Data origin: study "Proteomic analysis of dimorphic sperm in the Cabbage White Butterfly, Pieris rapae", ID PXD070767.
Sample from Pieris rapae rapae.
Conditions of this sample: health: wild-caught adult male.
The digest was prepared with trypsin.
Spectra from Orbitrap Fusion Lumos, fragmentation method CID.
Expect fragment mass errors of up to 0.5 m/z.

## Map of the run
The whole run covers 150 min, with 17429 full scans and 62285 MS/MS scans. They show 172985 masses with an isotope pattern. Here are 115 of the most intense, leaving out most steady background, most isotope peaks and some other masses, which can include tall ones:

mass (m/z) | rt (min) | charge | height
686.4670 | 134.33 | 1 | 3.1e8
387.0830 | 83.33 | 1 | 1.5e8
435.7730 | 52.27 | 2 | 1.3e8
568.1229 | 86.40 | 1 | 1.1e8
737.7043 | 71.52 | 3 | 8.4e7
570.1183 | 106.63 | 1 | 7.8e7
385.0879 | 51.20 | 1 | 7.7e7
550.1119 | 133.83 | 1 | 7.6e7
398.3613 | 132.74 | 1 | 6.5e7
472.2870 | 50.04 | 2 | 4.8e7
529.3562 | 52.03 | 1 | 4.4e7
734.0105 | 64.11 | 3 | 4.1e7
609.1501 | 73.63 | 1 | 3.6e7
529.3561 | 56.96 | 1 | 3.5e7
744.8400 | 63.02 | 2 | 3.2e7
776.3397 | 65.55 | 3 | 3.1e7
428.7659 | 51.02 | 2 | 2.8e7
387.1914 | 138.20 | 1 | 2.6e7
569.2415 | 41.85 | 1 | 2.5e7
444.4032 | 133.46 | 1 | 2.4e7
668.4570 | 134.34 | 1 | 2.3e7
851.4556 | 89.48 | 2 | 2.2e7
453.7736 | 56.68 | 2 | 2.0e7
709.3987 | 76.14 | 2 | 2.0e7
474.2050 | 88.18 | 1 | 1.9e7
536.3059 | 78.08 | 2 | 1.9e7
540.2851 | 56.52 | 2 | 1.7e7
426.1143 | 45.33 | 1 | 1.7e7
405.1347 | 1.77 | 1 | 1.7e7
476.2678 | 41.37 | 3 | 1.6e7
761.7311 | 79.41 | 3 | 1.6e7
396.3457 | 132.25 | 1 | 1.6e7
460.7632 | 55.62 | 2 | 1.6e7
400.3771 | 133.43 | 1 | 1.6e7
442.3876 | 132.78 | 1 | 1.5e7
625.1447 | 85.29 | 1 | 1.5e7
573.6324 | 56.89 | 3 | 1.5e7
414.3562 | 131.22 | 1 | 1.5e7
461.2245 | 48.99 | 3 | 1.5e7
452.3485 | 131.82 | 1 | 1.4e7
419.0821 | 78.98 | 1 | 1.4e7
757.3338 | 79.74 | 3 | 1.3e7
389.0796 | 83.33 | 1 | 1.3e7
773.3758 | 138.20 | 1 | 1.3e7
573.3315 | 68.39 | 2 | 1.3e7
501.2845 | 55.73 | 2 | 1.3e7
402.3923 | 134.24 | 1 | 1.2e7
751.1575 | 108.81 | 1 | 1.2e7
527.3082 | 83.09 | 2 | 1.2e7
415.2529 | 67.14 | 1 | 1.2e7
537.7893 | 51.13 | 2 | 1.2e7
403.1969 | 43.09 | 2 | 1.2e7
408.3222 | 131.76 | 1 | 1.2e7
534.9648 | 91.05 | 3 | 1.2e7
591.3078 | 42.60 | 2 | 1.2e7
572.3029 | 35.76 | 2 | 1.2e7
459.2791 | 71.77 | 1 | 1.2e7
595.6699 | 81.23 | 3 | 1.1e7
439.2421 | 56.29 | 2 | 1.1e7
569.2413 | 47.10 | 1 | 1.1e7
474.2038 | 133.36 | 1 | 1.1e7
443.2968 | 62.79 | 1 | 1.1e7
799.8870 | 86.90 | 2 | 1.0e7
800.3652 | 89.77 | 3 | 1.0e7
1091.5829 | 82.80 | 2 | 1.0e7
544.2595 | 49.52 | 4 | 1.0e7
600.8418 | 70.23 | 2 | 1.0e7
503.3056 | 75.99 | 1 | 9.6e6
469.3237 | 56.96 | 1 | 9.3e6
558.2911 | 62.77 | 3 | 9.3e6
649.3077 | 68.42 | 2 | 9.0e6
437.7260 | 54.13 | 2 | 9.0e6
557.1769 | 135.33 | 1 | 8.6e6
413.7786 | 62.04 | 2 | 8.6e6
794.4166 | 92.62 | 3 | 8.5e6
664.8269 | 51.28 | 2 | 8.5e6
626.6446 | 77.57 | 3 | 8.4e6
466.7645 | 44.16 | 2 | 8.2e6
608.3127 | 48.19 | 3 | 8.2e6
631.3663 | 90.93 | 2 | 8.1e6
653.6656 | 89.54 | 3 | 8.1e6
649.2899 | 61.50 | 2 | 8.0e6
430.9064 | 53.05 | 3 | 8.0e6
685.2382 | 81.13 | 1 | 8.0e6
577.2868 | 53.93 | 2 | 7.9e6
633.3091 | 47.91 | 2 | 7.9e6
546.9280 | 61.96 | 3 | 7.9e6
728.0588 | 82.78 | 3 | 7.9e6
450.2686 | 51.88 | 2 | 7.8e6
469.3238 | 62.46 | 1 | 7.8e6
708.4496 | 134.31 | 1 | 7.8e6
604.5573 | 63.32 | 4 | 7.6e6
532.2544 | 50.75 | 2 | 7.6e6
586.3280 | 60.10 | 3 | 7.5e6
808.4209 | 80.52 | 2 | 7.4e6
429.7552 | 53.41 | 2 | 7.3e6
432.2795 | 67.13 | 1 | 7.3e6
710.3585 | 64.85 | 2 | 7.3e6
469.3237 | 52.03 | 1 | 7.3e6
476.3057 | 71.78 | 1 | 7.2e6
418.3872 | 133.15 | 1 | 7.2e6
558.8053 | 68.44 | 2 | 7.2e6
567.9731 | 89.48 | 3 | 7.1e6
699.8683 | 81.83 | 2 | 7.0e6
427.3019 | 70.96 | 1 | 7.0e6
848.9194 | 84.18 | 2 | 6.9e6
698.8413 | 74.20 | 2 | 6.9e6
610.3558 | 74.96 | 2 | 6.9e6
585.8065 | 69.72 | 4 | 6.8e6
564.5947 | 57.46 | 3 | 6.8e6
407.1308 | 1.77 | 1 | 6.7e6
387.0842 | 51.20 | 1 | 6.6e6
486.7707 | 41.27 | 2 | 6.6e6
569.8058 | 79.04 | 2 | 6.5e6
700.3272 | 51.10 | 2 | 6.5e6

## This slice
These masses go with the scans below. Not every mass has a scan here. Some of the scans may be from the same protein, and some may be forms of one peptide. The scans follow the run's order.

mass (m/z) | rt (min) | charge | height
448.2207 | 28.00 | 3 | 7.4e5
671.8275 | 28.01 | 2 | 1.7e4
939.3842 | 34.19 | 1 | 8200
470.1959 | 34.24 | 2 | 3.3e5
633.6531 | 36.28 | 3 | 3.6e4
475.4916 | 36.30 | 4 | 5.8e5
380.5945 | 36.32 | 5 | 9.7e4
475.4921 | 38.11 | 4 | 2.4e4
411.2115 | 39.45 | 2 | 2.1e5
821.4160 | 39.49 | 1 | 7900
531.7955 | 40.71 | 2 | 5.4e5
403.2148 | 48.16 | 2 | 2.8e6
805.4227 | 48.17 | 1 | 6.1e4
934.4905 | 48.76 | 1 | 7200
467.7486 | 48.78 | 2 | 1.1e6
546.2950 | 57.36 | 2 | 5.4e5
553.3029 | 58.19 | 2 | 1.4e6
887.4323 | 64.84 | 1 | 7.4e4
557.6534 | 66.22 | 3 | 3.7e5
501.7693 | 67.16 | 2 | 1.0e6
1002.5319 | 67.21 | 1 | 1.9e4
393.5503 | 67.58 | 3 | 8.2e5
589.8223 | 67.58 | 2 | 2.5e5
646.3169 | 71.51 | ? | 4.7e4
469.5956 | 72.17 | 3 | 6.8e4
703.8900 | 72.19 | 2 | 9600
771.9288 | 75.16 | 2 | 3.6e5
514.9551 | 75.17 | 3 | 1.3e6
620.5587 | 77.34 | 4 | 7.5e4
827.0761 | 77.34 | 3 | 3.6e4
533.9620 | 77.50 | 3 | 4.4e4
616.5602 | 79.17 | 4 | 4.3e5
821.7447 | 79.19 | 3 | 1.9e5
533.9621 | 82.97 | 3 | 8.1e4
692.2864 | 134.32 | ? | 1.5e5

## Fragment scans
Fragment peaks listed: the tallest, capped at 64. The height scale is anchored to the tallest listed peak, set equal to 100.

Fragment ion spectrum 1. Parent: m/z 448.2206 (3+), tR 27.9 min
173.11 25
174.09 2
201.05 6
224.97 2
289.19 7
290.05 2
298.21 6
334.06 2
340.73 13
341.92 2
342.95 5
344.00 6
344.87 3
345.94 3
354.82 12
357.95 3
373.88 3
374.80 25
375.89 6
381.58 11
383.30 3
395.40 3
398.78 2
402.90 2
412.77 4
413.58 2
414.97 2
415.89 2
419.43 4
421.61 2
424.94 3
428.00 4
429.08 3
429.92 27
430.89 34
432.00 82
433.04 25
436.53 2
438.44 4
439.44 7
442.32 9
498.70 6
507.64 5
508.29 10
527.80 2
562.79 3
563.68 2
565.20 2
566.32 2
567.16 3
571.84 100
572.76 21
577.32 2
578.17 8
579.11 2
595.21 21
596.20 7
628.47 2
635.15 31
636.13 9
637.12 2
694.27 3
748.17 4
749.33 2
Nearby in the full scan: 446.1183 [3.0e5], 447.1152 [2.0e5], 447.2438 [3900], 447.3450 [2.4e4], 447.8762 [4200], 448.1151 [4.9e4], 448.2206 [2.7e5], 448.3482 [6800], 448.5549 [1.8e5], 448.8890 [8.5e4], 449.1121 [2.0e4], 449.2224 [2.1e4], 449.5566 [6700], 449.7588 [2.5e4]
Marked peaks: y3+ +GGR at 289.19, y5+ +EC[Carbamidomethyl] at 578.17, y6+ +G at 635.15, y7++ +L at 374.80, y9++ +EH at 507.64, y10++ +K at 571.84, y10+++ at 381.58, b2+ +SI at 201.05, b5+ +KEH at 595.21, b6++ +L at 354.82, b7++ +G at 383.30, a2+ at 173.11, precursor-H2O+++ at 442.32, y5+ M+1 at 579.11, b5+ M+1 at 596.20, y6+ M+1 at 636.13
Possible identities:
1. SIKEHLGEC[Carbamidomethyl]GGR	0.99
From: Uncharacterized protein (PMACD_LOCUS10256, A0A821UDV4, Pieris macdunnoughi)

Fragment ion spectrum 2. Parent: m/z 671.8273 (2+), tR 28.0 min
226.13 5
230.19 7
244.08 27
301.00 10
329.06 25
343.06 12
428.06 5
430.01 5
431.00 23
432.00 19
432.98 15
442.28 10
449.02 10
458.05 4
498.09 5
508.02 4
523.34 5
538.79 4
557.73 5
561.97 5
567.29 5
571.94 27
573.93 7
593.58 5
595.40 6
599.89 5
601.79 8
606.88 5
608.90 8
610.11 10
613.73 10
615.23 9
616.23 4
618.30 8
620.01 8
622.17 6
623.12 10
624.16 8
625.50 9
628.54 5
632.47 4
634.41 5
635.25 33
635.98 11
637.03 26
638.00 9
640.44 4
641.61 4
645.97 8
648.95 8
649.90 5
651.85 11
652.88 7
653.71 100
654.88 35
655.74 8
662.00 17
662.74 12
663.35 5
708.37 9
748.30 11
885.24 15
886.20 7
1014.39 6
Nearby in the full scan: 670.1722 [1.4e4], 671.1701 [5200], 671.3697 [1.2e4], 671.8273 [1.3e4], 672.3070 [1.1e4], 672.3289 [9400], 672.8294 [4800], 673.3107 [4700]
The same neutral mass as scan 1, in a different charge state and at about the same time. Shared peaks include scan 1's b5+, y6+ and y10++.
Marked peaks: y4+ at 449.02, y6+ +GE at 635.25, y7+ +L at 748.30, y8+ +H at 885.24, y9+ +E at 1014.39, y10++ +K at 571.94, b3+ +SIK at 329.06, b4+ +E at 458.05, b5+ +H at 595.40, b6+ +L at 708.37, y4-H2O+ at 431.00, a3+ at 301.00, a5+ at 567.29, precursor-H2O++ at 662.74, y8+ M+1 at 886.20
Possible identities:
1. SIKEHLGEC[Carbamidomethyl]GGR	0.99
From: Uncharacterized protein (PMACD_LOCUS10256, A0A821UDV4, Pieris macdunnoughi)

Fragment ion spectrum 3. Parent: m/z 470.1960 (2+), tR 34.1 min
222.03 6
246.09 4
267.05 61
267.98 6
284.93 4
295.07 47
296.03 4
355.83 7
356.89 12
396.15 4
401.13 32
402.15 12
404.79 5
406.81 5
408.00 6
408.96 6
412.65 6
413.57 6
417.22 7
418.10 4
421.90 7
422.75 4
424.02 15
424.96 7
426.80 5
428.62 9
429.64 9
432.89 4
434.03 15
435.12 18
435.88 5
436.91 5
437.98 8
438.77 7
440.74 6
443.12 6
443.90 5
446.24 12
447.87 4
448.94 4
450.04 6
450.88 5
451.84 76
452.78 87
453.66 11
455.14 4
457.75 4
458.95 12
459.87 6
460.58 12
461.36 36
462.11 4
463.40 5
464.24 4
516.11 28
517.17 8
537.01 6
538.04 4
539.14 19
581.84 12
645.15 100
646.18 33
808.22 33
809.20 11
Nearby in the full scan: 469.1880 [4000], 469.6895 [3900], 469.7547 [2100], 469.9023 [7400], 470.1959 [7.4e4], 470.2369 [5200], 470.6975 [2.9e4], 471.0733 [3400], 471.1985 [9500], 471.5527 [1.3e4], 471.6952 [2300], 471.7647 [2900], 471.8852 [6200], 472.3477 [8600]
Marked peaks: y3+ +PER at 401.13, y4+ +D at 516.11, y5+ +E at 645.15, y6+ +Y at 808.22, b2+ +MY at 295.07, b3+ +E at 424.02, b4+ +D at 539.14, a2+ at 267.05, precursor-H2O++ at 461.36, y4+ M+1 at 517.17, y5+ M+1 at 646.18, y6+ M+1 at 809.20
Possible identities:
1. MYEDPER	0.95
From: Uncharacterized protein (PMACD_LOCUS10256, A0A821UDV4, Pieris macdunnoughi)

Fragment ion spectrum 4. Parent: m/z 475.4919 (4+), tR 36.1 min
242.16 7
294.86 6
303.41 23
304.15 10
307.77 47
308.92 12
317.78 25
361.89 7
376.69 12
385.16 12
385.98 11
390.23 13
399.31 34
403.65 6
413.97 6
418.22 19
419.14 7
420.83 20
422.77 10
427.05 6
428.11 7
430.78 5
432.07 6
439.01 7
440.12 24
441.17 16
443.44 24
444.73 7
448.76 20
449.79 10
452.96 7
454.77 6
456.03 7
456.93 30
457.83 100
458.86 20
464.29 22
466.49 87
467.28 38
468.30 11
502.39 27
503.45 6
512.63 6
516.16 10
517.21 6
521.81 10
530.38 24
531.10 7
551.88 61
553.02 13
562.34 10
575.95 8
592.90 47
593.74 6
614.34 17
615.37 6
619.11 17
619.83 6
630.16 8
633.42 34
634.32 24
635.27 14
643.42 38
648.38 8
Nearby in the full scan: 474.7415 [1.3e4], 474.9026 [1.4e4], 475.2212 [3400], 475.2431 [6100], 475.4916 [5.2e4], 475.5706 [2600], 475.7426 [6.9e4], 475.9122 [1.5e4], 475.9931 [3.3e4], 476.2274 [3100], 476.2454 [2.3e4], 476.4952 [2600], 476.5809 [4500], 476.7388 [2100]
Marked peaks: y3+ +KDR at 418.22, y5+ +PV at 614.34, y5++ at 307.77, y7++ +PE at 420.83, y8++ +Y at 502.39, y9++ +V at 551.88, y10++ +Y at 633.42, b5++ at 317.78, b6++ +Y at 399.31, b7++ +V at 448.76, b8++ +Y at 530.38, b10++ +PE at 643.42, y3+ M+1 at 419.14, y5+ M+1 at 615.37
Possible identities:
1. ERPNHYVYPEPVKDR	0.99
From: Uncharacterized protein (PMACD_LOCUS10256, A0A821UDV4, Pieris macdunnoughi)

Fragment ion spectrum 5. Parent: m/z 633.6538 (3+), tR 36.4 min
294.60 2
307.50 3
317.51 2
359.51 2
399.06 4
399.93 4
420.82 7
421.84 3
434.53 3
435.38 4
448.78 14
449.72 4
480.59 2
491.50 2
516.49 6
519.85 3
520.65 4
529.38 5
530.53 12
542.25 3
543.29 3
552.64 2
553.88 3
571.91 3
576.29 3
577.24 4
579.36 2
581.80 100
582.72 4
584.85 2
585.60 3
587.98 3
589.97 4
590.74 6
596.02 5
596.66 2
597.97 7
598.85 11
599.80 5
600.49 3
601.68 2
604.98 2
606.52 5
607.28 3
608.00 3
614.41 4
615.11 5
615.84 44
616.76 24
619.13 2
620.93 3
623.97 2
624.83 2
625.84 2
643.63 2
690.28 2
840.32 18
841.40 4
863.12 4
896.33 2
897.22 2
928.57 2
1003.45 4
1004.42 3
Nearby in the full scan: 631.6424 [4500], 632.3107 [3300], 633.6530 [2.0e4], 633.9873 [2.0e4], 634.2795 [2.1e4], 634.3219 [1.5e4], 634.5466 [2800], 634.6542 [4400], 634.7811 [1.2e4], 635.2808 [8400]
Same neutral mass as scan 4, at another charge and at about the same time. Shared peaks include that scan's b7++, b8++, y5+ and y7++.
Marked peaks: y5+ at 614.41, y7+ +PE at 840.32, y7++ at 420.82, y8+ +Y at 1003.45, b7+ at 896.33, b7++ at 448.78, b8++ +Y at 530.53, y7+ M+1 at 841.40, y8+ M+1 at 1004.42
Possible identities:
1. ERPNHYVYPEPVKDR	0.90
From: Uncharacterized protein (PMACD_LOCUS10256, A0A821UDV4, Pieris macdunnoughi)

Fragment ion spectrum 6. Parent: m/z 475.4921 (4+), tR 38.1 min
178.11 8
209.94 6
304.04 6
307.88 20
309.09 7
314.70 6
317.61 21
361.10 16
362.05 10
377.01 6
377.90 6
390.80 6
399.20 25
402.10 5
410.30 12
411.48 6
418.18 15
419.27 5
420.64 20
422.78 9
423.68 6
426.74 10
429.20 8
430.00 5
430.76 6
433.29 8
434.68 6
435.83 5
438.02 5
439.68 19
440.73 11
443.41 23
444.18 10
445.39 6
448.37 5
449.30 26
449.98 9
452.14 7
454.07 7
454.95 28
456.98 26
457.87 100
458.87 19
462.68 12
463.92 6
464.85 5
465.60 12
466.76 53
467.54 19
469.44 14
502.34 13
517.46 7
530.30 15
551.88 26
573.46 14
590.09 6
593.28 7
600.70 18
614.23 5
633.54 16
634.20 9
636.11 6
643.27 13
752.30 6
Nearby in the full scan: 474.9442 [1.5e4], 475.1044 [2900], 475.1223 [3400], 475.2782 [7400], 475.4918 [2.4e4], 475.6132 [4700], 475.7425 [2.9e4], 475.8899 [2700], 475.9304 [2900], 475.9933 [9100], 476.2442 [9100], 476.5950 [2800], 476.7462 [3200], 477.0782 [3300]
Same neutral mass as scan 5, in a different charge state, but 2 min later. Recurring here: that scan's b8++, y5+ and y7++.
Marked peaks: y3+ +KDR at 418.18, y4+ +V at 517.46, y5+ +P at 614.23, y5++ at 307.88, y7++ +PE at 420.64, y8++ +Y at 502.34, y9++ +V at 551.88, y10++ +Y at 633.54, y10+++ at 422.78, b5++ at 317.61, b6++ +Y at 399.20, b8++ +VY at 530.30, b10++ +PE at 643.27, b5+ or b10-H2O++ at 634.20, y3+ M+1 at 419.27
Possible identities:
1. ERPNHYVYPEPVKDR	0.99
From: Uncharacterized protein (PMACD_LOCUS10256, A0A821UDV4, Pieris macdunnoughi)

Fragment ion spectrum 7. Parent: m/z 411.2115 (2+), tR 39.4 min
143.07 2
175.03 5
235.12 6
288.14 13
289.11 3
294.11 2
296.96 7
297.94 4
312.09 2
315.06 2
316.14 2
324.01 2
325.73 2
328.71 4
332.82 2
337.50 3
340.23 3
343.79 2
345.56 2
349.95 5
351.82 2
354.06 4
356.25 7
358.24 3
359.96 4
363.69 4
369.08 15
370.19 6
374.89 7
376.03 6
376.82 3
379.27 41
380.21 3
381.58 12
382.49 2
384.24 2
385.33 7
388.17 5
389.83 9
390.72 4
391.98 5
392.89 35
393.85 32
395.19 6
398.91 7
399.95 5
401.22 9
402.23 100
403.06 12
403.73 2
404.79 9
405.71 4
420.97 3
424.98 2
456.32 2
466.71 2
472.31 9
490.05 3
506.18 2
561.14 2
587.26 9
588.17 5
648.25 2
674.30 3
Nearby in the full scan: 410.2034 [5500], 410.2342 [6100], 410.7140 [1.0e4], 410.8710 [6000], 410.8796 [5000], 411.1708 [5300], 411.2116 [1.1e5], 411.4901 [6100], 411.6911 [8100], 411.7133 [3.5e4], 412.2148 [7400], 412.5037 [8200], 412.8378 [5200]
Marked peaks: y1+ +R at 175.03, y2+ +L at 288.14, y3+ +I at 401.22, y4+ +A at 472.31, y5+ +D at 587.26, y6+ +S at 674.30, b2+ +M[Oxidation]S at 235.12, b3+ +D at 349.95, y3-NH3+ at 384.24, precursor-H2O++ at 402.23
Possible identities:
1. M[Oxidation]SDAILR	0.99
From: Uncharacterized protein (PMACD_LOCUS10256, A0A821UDV4, Pieris macdunnoughi)

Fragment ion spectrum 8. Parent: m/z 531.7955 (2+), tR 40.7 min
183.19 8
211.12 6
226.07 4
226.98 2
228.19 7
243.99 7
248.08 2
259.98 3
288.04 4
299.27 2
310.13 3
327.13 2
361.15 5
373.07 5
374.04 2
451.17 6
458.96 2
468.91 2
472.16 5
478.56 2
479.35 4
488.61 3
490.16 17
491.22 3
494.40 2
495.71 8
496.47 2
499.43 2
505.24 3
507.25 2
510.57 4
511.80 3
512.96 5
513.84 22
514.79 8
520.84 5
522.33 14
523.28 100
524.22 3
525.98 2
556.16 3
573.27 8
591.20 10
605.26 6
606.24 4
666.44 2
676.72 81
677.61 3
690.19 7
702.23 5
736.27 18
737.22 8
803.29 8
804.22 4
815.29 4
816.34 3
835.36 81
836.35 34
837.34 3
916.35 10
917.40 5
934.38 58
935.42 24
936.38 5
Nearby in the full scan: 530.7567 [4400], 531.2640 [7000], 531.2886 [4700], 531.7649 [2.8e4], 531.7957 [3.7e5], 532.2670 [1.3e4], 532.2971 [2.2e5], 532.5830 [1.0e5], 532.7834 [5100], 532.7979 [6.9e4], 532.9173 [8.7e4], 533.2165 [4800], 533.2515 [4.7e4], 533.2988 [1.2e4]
Marked peaks: y2+ +TK at 248.08, y3+ +I at 361.15, y4+ +E at 490.16, y5+ +D at 605.26, y6+ +M at 736.27, y7+ +V at 835.36, y8+ +V at 934.38, b2+ +KV at 228.19, b3+ +V at 327.13, b5+ +MD at 573.27, b6+ +E at 702.23, b7+ +I at 815.29, b8+ +T at 916.35, y4-H2O+ at 472.16, b2-NH3+ at 211.12, b3-NH3+ at 310.13, b5-NH3+ at 556.16, a3+ at 299.27, y4+ M+1 at 491.22, y6+ M+1 at 737.22, y7+ M+1 at 836.35, y8+ M+1 at 935.42
Possible identities:
1. KVVMDEITK	0.99
From: Uncharacterized protein (PMACD_LOCUS10256, A0A821UDV4, Pieris macdunnoughi)

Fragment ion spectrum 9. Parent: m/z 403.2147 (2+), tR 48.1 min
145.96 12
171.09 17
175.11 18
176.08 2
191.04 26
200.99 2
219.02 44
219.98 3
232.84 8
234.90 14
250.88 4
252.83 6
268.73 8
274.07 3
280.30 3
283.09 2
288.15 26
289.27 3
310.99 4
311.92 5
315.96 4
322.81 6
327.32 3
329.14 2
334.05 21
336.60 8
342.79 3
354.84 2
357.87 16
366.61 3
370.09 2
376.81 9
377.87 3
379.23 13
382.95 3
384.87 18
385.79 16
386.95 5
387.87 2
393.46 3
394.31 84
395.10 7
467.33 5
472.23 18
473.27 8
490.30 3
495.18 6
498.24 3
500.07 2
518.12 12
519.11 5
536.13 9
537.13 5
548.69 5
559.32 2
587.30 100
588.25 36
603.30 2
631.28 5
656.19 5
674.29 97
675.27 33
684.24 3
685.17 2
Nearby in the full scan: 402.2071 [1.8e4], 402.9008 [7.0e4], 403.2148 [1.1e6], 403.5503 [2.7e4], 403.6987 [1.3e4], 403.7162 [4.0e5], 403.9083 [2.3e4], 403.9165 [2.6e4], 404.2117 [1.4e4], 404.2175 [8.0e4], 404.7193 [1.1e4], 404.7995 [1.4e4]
Relative to scan 7, this peptide measures about 15.99 Da lighter. The peaks in common include scan 7's y1+, y2+, y4+, y5+ and y6+. Moved by the same mass: scan 7's b2+ to 219.02, b3+ to 334.05.
Marked peaks: y1+ +R at 175.11, y2+ +L at 288.15, y4+ +AI at 472.23, y5+ +D at 587.30, y6+ +S at 674.29, b2+ +MS at 219.02, b3+ +D at 334.05, b5+ +AI at 518.12, b6+ +L at 631.28, b2-H2O+ at 200.99, b3-H2O+ at 315.96, b5-H2O+ at 500.07, a2+ at 191.04, a6+ at 603.30, precursor-H2O++ at 394.31, b5+ M+1 at 519.11, y5+ M+1 at 588.25, y6+ M+1 at 675.27
Possible identities:
1. MSDAILR	0.95
From: Uncharacterized protein (PMACD_LOCUS10256, A0A821UDV4, Pieris macdunnoughi)

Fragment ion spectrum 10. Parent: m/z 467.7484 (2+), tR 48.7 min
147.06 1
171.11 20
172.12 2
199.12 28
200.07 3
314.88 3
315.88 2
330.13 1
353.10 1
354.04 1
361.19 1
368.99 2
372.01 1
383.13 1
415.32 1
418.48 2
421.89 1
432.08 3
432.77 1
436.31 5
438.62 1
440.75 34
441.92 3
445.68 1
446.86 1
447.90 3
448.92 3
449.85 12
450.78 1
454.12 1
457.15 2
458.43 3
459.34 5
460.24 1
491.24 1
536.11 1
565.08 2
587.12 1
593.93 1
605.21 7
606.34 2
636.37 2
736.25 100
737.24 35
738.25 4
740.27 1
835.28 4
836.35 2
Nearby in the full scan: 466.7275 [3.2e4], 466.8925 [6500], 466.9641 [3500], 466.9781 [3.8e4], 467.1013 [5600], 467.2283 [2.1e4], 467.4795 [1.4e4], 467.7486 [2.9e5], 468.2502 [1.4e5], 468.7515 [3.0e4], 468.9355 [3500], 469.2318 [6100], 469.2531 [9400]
Relative to scan 8, the neutral mass is about 128.09 Da lighter. Shared peaks include scan 8's y5+, y6+ and y7+. Moved by the same mass: scan 8's b3+ to 199.12 (b2+ here).
Marked peaks: y5+ at 605.21, y6+ +M at 736.25, y7+ +V at 835.28, b2+ +VV at 199.12, a2+ at 171.11, y5+ M+1 at 606.34, y6+ M+1 at 737.24, y7+ M+1 at 836.35
Possible identities:
1. VVMDEITK	0.98
From: Uncharacterized protein (PMACD_LOCUS10256, A0A821UDV4, Pieris macdunnoughi)

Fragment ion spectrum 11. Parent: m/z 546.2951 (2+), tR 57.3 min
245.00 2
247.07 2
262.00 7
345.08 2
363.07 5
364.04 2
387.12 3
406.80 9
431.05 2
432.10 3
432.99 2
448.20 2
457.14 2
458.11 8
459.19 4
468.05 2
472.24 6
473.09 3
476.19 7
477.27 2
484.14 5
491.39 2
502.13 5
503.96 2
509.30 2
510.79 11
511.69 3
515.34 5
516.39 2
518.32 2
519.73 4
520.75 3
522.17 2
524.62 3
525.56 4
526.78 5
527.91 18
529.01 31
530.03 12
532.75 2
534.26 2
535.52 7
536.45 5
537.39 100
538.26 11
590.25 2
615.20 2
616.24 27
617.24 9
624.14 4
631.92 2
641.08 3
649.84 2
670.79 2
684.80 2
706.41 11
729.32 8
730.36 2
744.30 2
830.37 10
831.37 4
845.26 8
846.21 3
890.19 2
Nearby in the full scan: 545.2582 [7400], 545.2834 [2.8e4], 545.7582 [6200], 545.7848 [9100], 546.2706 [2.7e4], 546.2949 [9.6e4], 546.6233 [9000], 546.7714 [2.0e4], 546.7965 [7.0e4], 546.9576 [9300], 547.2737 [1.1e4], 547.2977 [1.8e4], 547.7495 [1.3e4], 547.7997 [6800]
Marked peaks: y4+ at 472.24, y5+ +G at 529.01, y6+ +S at 616.24, y7+ +L at 729.32, y8+ +T at 830.37, b2+ +FN at 262.00, b3+ +T at 363.07, b4+ +L at 476.19, y8-H2O++ at 406.80, b2-NH3+ at 245.00, b3-H2O+ at 345.08, b4-H2O+ at 458.11, precursor-H2O++ at 537.39, b3+ M+1 at 364.04, b4+ M+1 at 477.27, y5+ M+1 at 530.03, y6+ M+1 at 617.24, y7+ M+1 at 730.36, y8+ M+1 at 831.37
Possible identities:
1. FNTLSGPSLR	0.99
From: Uncharacterized protein (PMACD_LOCUS10256, A0A821UDV4, Pieris macdunnoughi)

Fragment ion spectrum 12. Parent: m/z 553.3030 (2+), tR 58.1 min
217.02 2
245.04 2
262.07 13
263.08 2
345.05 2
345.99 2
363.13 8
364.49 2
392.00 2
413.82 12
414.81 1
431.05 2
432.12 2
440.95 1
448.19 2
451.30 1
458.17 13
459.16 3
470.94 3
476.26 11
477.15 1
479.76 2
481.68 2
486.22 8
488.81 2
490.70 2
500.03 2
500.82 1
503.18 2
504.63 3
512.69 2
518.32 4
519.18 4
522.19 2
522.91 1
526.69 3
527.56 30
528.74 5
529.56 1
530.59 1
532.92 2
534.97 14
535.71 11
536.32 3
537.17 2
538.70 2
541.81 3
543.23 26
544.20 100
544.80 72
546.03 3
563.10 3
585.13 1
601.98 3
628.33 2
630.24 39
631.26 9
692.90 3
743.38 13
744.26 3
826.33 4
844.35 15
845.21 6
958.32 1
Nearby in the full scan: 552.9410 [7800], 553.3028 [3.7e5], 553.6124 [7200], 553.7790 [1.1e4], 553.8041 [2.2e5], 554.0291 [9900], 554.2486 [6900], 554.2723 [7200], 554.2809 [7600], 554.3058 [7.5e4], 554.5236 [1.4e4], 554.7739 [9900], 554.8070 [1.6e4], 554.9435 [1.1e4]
Marked peaks: y4+ at 486.22, y5+ +G at 543.23, y6+ +S at 630.24, y7+ +L at 743.38, y8+ +T at 844.35, b2+ +FN at 262.07, b3+ +T at 363.13, b4+ +L at 476.26, b5+ +S at 563.10, y8-H2O+ at 826.33, y8-H2O++ at 413.82, b2-NH3+ at 245.04, b4-H2O+ at 458.17, a4+ at 448.19, precursor-H2O++ at 544.20, b4+ M+1 at 477.15, y6+ M+1 at 631.26, y7+ M+1 at 744.26, y8+ M+1 at 845.21
Possible identities:
1. FNTLSGPTLR	0.99
From: a variant or close relative of Uncharacterized protein (PMACD_LOCUS10256, A0A821UDV4, Pieris macdunnoughi)

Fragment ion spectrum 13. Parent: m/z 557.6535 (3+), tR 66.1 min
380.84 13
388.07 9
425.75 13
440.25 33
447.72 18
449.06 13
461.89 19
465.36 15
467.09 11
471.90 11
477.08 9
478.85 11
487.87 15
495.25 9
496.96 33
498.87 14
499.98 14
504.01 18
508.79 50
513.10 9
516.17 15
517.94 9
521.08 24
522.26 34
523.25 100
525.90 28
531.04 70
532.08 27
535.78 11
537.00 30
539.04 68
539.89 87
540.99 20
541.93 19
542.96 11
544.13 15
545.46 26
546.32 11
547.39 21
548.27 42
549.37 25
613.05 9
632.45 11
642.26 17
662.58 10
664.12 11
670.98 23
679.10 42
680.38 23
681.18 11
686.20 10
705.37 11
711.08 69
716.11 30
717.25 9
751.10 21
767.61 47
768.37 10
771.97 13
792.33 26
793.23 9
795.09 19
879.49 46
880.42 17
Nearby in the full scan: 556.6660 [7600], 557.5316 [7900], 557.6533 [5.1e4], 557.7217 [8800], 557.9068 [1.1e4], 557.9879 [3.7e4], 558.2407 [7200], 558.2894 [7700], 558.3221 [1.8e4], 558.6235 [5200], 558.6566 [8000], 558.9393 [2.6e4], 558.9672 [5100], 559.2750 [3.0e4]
Marked peaks: y3+ +IKK at 388.07, y6+ +TNL at 716.11, y7+ +Y at 879.49, y7++ at 440.25, y8++ +I at 496.96, y12++ at 711.08, y13++ +I at 767.61, b6+ at 679.10, b7+ +I at 792.33, b11++ at 642.26, y6+ M+1 at 717.25, b7+ M+1 at 793.23, y7+ M+1 at 880.42
Possible identities:
1. HIEADIIYTNLIKK	0.90
From: Uncharacterized protein (PMACD_LOCUS10256, A0A821UDV4, Pieris macdunnoughi)

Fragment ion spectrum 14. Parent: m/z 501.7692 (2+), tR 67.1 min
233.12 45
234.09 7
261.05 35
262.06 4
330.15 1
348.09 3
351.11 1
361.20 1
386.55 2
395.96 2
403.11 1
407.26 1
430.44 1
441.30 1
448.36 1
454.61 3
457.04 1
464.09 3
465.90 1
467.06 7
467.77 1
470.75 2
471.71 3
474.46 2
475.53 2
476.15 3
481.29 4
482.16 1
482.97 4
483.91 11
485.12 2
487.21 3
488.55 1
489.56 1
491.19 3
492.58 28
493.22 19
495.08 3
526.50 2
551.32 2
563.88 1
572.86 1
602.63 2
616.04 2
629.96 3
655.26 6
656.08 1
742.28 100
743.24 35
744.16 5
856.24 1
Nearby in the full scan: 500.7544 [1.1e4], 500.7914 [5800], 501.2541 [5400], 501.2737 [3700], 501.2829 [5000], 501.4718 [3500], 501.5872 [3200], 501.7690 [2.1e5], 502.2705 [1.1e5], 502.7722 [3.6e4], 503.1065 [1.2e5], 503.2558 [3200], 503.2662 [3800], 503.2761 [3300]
Marked peaks: y5+ at 655.26, y6+ +S at 742.28, b2+ +FI at 261.05, b3+ +S at 348.09, a2+ at 233.12, precursor-H2O++ at 492.58, y5+ M+1 at 656.08
Possible identities:
1. FISYMTIK	0.99
From: Uncharacterized protein (PMACD_LOCUS10256, A0A821UDV4, Pieris macdunnoughi)

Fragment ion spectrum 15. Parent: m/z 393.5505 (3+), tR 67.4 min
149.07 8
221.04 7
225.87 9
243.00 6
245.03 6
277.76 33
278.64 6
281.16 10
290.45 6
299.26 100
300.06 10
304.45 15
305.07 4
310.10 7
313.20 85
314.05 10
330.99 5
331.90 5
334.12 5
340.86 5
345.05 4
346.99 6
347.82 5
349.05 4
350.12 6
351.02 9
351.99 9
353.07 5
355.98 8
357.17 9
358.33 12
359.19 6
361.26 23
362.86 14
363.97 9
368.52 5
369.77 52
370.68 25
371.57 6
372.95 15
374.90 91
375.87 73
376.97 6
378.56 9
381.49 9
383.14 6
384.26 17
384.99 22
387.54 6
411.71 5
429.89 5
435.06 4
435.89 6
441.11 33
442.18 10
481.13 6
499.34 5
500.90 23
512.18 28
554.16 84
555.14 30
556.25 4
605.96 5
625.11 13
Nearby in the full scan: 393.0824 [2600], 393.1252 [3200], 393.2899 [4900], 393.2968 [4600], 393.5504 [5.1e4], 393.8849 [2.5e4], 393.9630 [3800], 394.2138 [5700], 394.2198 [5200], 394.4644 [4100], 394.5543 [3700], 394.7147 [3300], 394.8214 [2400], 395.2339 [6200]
Marked peaks: y2+ +YK at 310.10, y3+ +M at 441.11, y4+ +L at 554.16, y4++ at 277.76, y5++ +L at 334.12, b4+ at 512.18, b5+ +L at 625.11, b5++ at 313.20, b6++ +L at 369.77, y3+ M+1 at 442.18, y4+ M+1 at 555.14
Possible identities:
1. FHNLLLMYK	0.85
From: Uncharacterized protein (PMACD_LOCUS10256, A0A821UDV4, Pieris macdunnoughi)

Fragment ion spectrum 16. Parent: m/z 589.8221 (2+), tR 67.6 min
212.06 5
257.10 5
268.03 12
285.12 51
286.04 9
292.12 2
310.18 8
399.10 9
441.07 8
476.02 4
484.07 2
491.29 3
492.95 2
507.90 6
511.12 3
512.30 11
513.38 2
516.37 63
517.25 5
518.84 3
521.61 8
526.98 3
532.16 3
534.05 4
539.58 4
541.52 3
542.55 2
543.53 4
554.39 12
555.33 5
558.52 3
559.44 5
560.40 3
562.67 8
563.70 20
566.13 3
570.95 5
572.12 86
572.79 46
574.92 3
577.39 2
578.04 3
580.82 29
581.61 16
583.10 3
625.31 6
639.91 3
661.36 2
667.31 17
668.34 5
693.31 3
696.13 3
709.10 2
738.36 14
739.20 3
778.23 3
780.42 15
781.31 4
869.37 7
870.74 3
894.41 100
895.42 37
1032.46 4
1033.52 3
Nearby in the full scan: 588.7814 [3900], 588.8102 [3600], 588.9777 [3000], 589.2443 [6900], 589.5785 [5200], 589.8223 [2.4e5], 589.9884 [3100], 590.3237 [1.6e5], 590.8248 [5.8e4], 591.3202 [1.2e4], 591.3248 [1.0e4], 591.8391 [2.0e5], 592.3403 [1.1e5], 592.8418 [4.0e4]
The same neutral mass as scan 15, in a different charge state and at about the same time. The peaks in common include scan 15's b4+, b5+, y2+, y3+ and y4+.
Marked peaks: y2+ +YK at 310.18, y3+ +M at 441.07, y4+ +L at 554.39, y5+ +L at 667.31, y6+ +L at 780.42, y7+ +N at 894.41, y8++ +H at 516.37, b2+ +FH at 285.12, b3+ +N at 399.10, b4+ +L at 512.30, b5+ +L at 625.31, b6+ +L at 738.36, b7+ +M at 869.37, b8+ +Y at 1032.46, y2-H2O+ at 292.12, b2-NH3+ at 268.03, a2+ at 257.10, precursor-H2O++ at 580.82, b4+ M+1 at 513.38, y4+ M+1 at 555.33, y5+ M+1 at 668.34, b6+ M+1 at 739.20, y6+ M+1 at 781.31, y7+ M+1 at 895.42
Possible identities:
1. FHNLLLMYK	0.99
From: Uncharacterized protein (PMACD_LOCUS10256, A0A821UDV4, Pieris macdunnoughi)

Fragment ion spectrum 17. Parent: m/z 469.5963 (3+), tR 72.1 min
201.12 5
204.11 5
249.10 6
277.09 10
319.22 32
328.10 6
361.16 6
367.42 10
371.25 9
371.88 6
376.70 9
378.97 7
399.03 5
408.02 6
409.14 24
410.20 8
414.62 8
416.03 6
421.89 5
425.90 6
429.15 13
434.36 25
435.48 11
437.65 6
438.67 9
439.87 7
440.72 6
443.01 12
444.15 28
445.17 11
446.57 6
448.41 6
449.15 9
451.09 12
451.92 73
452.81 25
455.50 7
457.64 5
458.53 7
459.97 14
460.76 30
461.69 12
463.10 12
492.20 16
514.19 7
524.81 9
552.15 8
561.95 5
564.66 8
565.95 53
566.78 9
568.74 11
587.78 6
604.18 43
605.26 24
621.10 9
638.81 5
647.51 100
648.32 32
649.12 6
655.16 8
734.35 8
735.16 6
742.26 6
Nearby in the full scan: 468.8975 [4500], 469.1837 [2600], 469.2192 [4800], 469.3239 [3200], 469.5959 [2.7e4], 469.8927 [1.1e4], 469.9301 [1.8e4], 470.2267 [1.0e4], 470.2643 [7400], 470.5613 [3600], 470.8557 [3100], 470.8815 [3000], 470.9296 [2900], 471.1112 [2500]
Marked peaks: y3+ +TIK at 361.16, y4+ +M at 492.20, y6+ +SY at 742.26, y9++ +KFI at 565.95, y10++ +Y at 647.51, b2+ +IY at 277.09, b4+ +KF at 552.15, b6++ +IS at 376.70, y5-H2O++ at 319.22, a2+ at 249.10
Possible identities:
1. IYKFISYMTIK	0.99
From: Uncharacterized protein (PMACD_LOCUS10256, A0A821UDV4, Pieris macdunnoughi)

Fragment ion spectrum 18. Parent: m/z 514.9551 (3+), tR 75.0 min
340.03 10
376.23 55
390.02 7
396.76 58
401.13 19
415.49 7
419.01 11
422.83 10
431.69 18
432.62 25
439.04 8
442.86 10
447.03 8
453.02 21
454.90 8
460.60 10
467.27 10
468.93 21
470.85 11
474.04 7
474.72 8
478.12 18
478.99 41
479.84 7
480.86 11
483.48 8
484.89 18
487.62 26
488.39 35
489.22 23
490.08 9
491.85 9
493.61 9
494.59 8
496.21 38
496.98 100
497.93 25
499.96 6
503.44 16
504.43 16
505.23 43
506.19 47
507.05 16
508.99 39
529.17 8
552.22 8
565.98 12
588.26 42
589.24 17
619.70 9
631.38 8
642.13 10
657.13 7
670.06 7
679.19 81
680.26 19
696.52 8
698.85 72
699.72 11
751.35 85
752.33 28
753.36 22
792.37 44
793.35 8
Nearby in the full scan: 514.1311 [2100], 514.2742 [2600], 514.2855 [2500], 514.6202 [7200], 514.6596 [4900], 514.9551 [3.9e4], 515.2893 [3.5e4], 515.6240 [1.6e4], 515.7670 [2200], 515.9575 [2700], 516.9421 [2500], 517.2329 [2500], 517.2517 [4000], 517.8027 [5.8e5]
Relative to scan 13, the neutral mass is about 128.10 Da lighter. The peaks in common include that scan's b6+ and b7+. Shifted by that mass, divided by the ion's charge: that scan's y6+ to 588.26 (y5+ here), y7+ to 751.35 (y6+ here), y7++ to 376.23 (y6++ here), y8++ to 432.62 (y7++ here).
Marked peaks: y5+ at 588.26, y6+ +Y at 751.35, y6++ at 376.23, y7++ +I at 432.62, b6+ at 679.19, b6++ at 340.03, b7+ +I at 792.37, b7++ at 396.76, b8++ +Y at 478.12, b12++ at 698.85, precursor-H2O+++ at 508.99, y5+ M+1 at 589.24, b6+ M+1 at 680.26, y6+ M+1 at 752.33, b7+ M+1 at 793.35
Possible identities:
1. HIEADIIYTNLIK	0.99
From: Uncharacterized protein (PMACD_LOCUS10256, A0A821UDV4, Pieris macdunnoughi)

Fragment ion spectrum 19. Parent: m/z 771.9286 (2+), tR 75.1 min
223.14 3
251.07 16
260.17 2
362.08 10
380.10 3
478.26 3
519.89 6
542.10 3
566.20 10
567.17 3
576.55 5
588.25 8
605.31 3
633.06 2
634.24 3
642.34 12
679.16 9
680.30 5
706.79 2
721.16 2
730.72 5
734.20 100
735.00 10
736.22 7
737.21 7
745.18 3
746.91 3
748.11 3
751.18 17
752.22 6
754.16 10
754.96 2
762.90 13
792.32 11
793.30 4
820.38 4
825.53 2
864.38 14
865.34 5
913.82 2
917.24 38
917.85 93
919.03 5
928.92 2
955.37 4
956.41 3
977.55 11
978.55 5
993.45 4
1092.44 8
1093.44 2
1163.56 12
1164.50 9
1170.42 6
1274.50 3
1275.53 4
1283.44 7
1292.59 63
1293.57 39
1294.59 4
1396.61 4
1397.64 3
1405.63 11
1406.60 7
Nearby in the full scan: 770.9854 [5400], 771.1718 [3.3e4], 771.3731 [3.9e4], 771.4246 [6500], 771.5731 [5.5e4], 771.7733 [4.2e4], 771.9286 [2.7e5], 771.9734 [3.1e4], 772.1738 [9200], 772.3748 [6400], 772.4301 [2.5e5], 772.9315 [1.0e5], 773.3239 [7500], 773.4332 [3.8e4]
Same neutral mass as scan 18, at another charge and at about the same time. The peaks in common include scan 18's b6+, b7+, y5+ and y6+.
Marked peaks: y2+ +IK at 260.17, y5+ +TNL at 588.25, y6+ +Y at 751.18, y7+ +I at 864.38, y8+ +I at 977.55, y9+ +D at 1092.44, y10+ +A at 1163.56, y11+ +E at 1292.59, y12+ +I at 1405.63, b2+ +HI at 251.07, b3+ +E at 380.10, b5+ +AD at 566.20, b6+ +I at 679.16, b7+ +I at 792.32, b8+ +Y at 955.37, b10+ +TN at 1170.42, b11+ +L at 1283.44, b11++ at 642.34, b12+ +I at 1396.61, y6-NH3+ at 734.20, y11-H2O+ at 1274.50, y11-NH3+ at 1275.53, b3-H2O+ at 362.08, a2+ at 223.14, precursor-H2O++ at 762.90, b5+ M+1 at 567.17, b6+ M+1 at 680.30, y6-NH3+ M+1 at 735.00, y6+ M+1 at 752.22, b7+ M+1 at 793.30, y7+ M+1 at 865.34, b8+ M+1 at 956.41, y8+ M+1 at 978.55, y9+ M+1 at 1093.44, y10+ M+1 at 1164.50, y11+ M+1 at 1293.57, b12+ M+1 at 1397.64, y12+ M+1 at 1406.60
Possible identities:
1. HIEADIIYTNLIK	0.99
From: Uncharacterized protein (PMACD_LOCUS10256, A0A821UDV4, Pieris macdunnoughi)

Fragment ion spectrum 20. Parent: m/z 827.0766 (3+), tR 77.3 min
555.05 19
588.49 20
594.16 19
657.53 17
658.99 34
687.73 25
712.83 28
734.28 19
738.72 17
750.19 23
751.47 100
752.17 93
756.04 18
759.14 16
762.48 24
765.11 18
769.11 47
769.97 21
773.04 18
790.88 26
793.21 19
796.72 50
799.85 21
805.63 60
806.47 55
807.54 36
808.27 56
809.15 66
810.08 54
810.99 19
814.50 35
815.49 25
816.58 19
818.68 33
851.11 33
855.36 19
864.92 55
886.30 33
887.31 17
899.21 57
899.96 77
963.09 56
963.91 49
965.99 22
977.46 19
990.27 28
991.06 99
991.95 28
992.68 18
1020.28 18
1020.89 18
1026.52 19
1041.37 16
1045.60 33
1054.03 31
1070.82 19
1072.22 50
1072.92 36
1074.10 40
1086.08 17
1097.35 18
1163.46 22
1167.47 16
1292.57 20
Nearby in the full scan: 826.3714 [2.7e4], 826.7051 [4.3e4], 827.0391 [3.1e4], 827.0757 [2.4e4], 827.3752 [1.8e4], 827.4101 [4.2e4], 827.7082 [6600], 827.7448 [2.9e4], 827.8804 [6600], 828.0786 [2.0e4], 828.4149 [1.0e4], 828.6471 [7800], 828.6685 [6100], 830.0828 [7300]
Against scan 18, the neutral mass is about 936.36 Da heavier. The peaks in common include scan 18's y5+ and y6+. Shifted by that mass, divided by the ion's charge: that scan's b6++ to 808.27 (b13++ here), b7++ to 864.92 (b14++ here), b12++ to 1167.47 (b19++ here).
Marked peaks: y5+ at 588.49, y6+ +Y at 751.47, y8+ +II at 977.46, y11+ +EAD at 1292.57, y16++ at 963.09, y17++ +D at 1020.89, b4+ at 555.05, b10++ at 658.99, b12++ +AD at 752.17, b13++ +I at 808.27, b14++ +I at 864.92, b17++ +YTN at 1054.03, b19++ +LI at 1167.47
Possible identities:
1. M[Oxidation]YEDPERHIEADIIYTNLIK	0.99
From: Uncharacterized protein (PMACD_LOCUS10256, A0A821UDV4, Pieris macdunnoughi)

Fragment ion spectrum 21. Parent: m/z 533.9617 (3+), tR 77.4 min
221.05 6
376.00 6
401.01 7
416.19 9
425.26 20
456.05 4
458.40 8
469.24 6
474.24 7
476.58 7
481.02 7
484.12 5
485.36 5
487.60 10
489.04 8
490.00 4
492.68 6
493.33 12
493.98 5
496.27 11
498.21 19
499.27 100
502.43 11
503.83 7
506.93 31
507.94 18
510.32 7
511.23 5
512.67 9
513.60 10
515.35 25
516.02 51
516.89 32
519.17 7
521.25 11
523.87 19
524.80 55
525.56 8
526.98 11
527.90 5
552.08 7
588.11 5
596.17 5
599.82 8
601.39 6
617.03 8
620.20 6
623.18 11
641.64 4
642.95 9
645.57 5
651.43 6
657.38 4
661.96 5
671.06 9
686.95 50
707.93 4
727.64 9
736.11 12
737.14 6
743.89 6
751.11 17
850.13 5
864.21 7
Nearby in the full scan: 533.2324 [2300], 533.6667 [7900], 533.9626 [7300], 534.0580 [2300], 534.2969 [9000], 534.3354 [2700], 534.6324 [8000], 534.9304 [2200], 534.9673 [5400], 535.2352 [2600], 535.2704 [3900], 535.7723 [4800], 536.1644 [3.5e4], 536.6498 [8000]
Relative to scan 18, the neutral mass is about 57.02 Da heavier. Recurring here: that scan's y5+, y6+ and y6++. Moved by the same mass, divided by the ion's charge: scan 18's b6+ to 736.11, b7++ to 425.26, b8++ to 506.93, b12++ to 727.64.
Marked peaks: y5+ at 588.11, y6+ +Y at 751.11, y6++ at 376.00, y7+ +I at 864.21, y8++ +I at 489.04, b5+ at 623.18, b6+ +I at 736.11, b7++ +I at 425.26, b8++ +Y at 506.93, b11++ +TNL at 671.06, b12++ +I at 727.64, b7-H2O++ at 416.19, b6+ M+1 at 737.14
Possible identities:
1. [Carbamidomethyl]-HIEADIIYTNLIK	0.60
From: Uncharacterized protein (PMACD_LOCUS10256, A0A821UDV4, Pieris macdunnoughi), if the peptide is right

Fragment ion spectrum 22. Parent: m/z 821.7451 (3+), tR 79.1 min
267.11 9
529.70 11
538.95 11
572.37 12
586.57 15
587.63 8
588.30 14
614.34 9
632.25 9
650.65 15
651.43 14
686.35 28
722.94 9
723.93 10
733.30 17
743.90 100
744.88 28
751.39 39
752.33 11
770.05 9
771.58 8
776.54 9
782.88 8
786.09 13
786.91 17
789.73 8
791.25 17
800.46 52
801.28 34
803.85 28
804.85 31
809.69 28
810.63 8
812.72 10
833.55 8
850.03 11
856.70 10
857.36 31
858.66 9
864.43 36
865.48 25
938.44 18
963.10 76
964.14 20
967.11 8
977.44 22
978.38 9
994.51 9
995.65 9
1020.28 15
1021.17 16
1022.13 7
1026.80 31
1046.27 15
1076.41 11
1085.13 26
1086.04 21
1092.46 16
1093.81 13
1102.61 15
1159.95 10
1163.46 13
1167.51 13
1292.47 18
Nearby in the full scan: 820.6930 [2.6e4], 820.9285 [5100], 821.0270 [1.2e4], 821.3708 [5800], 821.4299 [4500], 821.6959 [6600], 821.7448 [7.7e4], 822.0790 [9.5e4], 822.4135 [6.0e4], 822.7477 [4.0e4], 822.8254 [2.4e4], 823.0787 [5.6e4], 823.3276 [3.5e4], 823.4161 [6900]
Compared with scan 20, the neutral mass is about 15.99 Da lighter. Shared peaks include that scan's y5+, y6+, y8+, y11+ and y16++. Shifted by that mass, divided by the ion's charge: scan 20's b4+ to 538.95, b10++ to 650.65, b12++ to 743.90, b13++ to 800.46, b14++ to 857.36.
Marked peaks: y5+ at 588.30, y6+ +Y at 751.39, y7+ +I at 864.43, y8+ +I at 977.44, y9+ +D at 1092.46, y10+ +A at 1163.46, y11+ +E at 1292.47, y14++ +RHI at 850.03, y16++ +PE at 963.10, y17++ +D at 1020.28, y18++ +E at 1085.13, y18+++ at 723.93, b4+ at 538.95, b8++ at 529.70, b10++ +IE at 650.65, b11++ +A at 686.35, b12++ +D at 743.90, b13++ +I at 800.46, b14++ +I at 857.36, b15++ +Y at 938.44, b18++ +TNL at 1102.61, y6-H2O+ at 733.30, b13-H2O++ at 791.25, y6+ M+1 at 752.33, y7+ M+1 at 865.48, y8+ M+1 at 978.38
Possible identities:
1. MYEDPERHIEADIIYTNLIK	0.99
From: Uncharacterized protein (PMACD_LOCUS10256, A0A821UDV4, Pieris macdunnoughi)

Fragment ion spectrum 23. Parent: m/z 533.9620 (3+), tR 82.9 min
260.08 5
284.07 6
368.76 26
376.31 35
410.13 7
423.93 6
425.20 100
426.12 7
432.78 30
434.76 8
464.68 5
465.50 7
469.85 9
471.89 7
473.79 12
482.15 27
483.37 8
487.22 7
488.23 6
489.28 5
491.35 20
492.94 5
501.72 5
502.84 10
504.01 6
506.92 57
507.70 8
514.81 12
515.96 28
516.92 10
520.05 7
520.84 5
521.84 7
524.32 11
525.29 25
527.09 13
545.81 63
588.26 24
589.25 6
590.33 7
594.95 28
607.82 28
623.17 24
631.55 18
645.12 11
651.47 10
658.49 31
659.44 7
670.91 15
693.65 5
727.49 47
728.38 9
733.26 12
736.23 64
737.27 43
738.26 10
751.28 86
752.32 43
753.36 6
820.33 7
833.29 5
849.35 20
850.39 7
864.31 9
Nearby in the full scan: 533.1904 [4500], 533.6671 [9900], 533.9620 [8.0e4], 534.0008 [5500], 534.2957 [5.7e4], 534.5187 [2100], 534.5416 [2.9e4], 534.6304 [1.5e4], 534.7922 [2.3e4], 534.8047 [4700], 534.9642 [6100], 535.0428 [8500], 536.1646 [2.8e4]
Compared with scan 18, the neutral mass is about 57.02 Da heavier. Shared peaks include scan 18's y5+, y6+, y6++ and y7++. Moved by the same mass, divided by the ion's charge: scan 18's b6+ to 736.23, b6++ to 368.76, b7+ to 849.35, b7++ to 425.20, b8++ to 506.92.
Marked peaks: y2+ +IK at 260.08, y4+ +NL at 487.22, y5+ +T at 588.26, y6+ +Y at 751.28, y6++ at 376.31, y7+ +I at 864.31, y7++ at 432.78, b5+ at 623.17, b6+ +I at 736.23, b6++ at 368.76, b7+ +I at 849.35, b7++ at 425.20, b8++ +Y at 506.92, b11++ +TNL at 670.91, b12++ +I at 727.49, y5+ M+1 at 589.25, y6+ M+1 at 752.32, b7+ M+1 at 850.39
Possible identities:
1. [Carbamidomethyl]-HIEADIIYTNLIK	0.75
From: Uncharacterized protein (PMACD_LOCUS10256, A0A821UDV4, Pieris macdunnoughi), if the peptide is right

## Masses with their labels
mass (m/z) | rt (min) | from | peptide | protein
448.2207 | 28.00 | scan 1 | SIKEHLGEC[Carbamidomethyl]GGR | Uncharacterized protein (A0A821UDV4)
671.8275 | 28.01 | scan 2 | SIKEHLGEC[Carbamidomethyl]GGR | Uncharacterized protein (A0A821UDV4)
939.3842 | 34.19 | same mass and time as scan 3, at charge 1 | MYEDPER | Uncharacterized protein (A0A821UDV4)
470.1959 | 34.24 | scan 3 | MYEDPER | Uncharacterized protein (A0A821UDV4)
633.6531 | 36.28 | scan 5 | ERPNHYVYPEPVKDR | Uncharacterized protein (A0A821UDV4)
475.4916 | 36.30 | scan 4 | ERPNHYVYPEPVKDR | Uncharacterized protein (A0A821UDV4)
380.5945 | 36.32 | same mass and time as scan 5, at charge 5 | ERPNHYVYPEPVKDR | Uncharacterized protein (A0A821UDV4)
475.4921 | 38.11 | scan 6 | ERPNHYVYPEPVKDR | Uncharacterized protein (A0A821UDV4)
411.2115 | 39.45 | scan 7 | M[Oxidation]SDAILR | Uncharacterized protein (A0A821UDV4)
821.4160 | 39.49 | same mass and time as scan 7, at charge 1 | M[Oxidation]SDAILR | Uncharacterized protein (A0A821UDV4)
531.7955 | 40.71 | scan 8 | KVVMDEITK | Uncharacterized protein (A0A821UDV4)
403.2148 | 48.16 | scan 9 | MSDAILR | Uncharacterized protein (A0A821UDV4)
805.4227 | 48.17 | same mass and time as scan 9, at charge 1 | MSDAILR | Uncharacterized protein (A0A821UDV4)
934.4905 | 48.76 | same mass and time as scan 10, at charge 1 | VVMDEITK | Uncharacterized protein (A0A821UDV4)
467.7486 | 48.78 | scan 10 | VVMDEITK | Uncharacterized protein (A0A821UDV4)
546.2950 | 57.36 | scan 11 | FNTLSGPSLR | Uncharacterized protein (A0A821UDV4)
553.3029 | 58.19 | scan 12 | FNTLSGPTLR | a variant or close relative of Uncharacterized protein (A0A821UDV4)
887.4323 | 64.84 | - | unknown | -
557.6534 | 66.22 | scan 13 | HIEADIIYTNLIKK | Uncharacterized protein (A0A821UDV4)
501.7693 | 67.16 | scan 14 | FISYMTIK | Uncharacterized protein (A0A821UDV4)
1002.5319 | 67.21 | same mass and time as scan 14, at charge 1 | FISYMTIK | Uncharacterized protein (A0A821UDV4)
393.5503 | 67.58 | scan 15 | FHNLLLMYK | Uncharacterized protein (A0A821UDV4)
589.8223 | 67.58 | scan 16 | FHNLLLMYK | Uncharacterized protein (A0A821UDV4)
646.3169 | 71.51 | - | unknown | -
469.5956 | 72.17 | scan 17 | IYKFISYMTIK | Uncharacterized protein (A0A821UDV4)
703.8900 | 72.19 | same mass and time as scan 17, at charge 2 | IYKFISYMTIK | Uncharacterized protein (A0A821UDV4)
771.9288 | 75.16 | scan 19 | HIEADIIYTNLIK | Uncharacterized protein (A0A821UDV4)
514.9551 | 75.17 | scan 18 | HIEADIIYTNLIK | Uncharacterized protein (A0A821UDV4)
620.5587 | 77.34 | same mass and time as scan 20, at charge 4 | M[Oxidation]YEDPERHIEADIIYTNLIK | Uncharacterized protein (A0A821UDV4)
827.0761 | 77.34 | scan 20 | M[Oxidation]YEDPERHIEADIIYTNLIK | Uncharacterized protein (A0A821UDV4)
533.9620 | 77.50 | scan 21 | [Carbamidomethyl]-HIEADIIYTNLIK (uncertain) | Uncharacterized protein (A0A821UDV4), if the peptide is right
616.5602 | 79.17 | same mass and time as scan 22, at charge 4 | MYEDPERHIEADIIYTNLIK | Uncharacterized protein (A0A821UDV4)
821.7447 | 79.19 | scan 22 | MYEDPERHIEADIIYTNLIK | Uncharacterized protein (A0A821UDV4)
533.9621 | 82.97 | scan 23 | [Carbamidomethyl]-HIEADIIYTNLIK (uncertain) | Uncharacterized protein (A0A821UDV4), if the peptide is right
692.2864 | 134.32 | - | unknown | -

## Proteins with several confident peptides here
- Scans 1, 2, 3, 4, 5, 6, 7, 8, 9, 10, 11, 12, 13, 14, 15, 16, 17, 18, 19, 20 and 22: 14 peptides of Uncharacterized protein (PMACD_LOCUS10256, A0A821UDV4, Pieris macdunnoughi) or of its close relatives. Scans 21 and 23 may belong here too.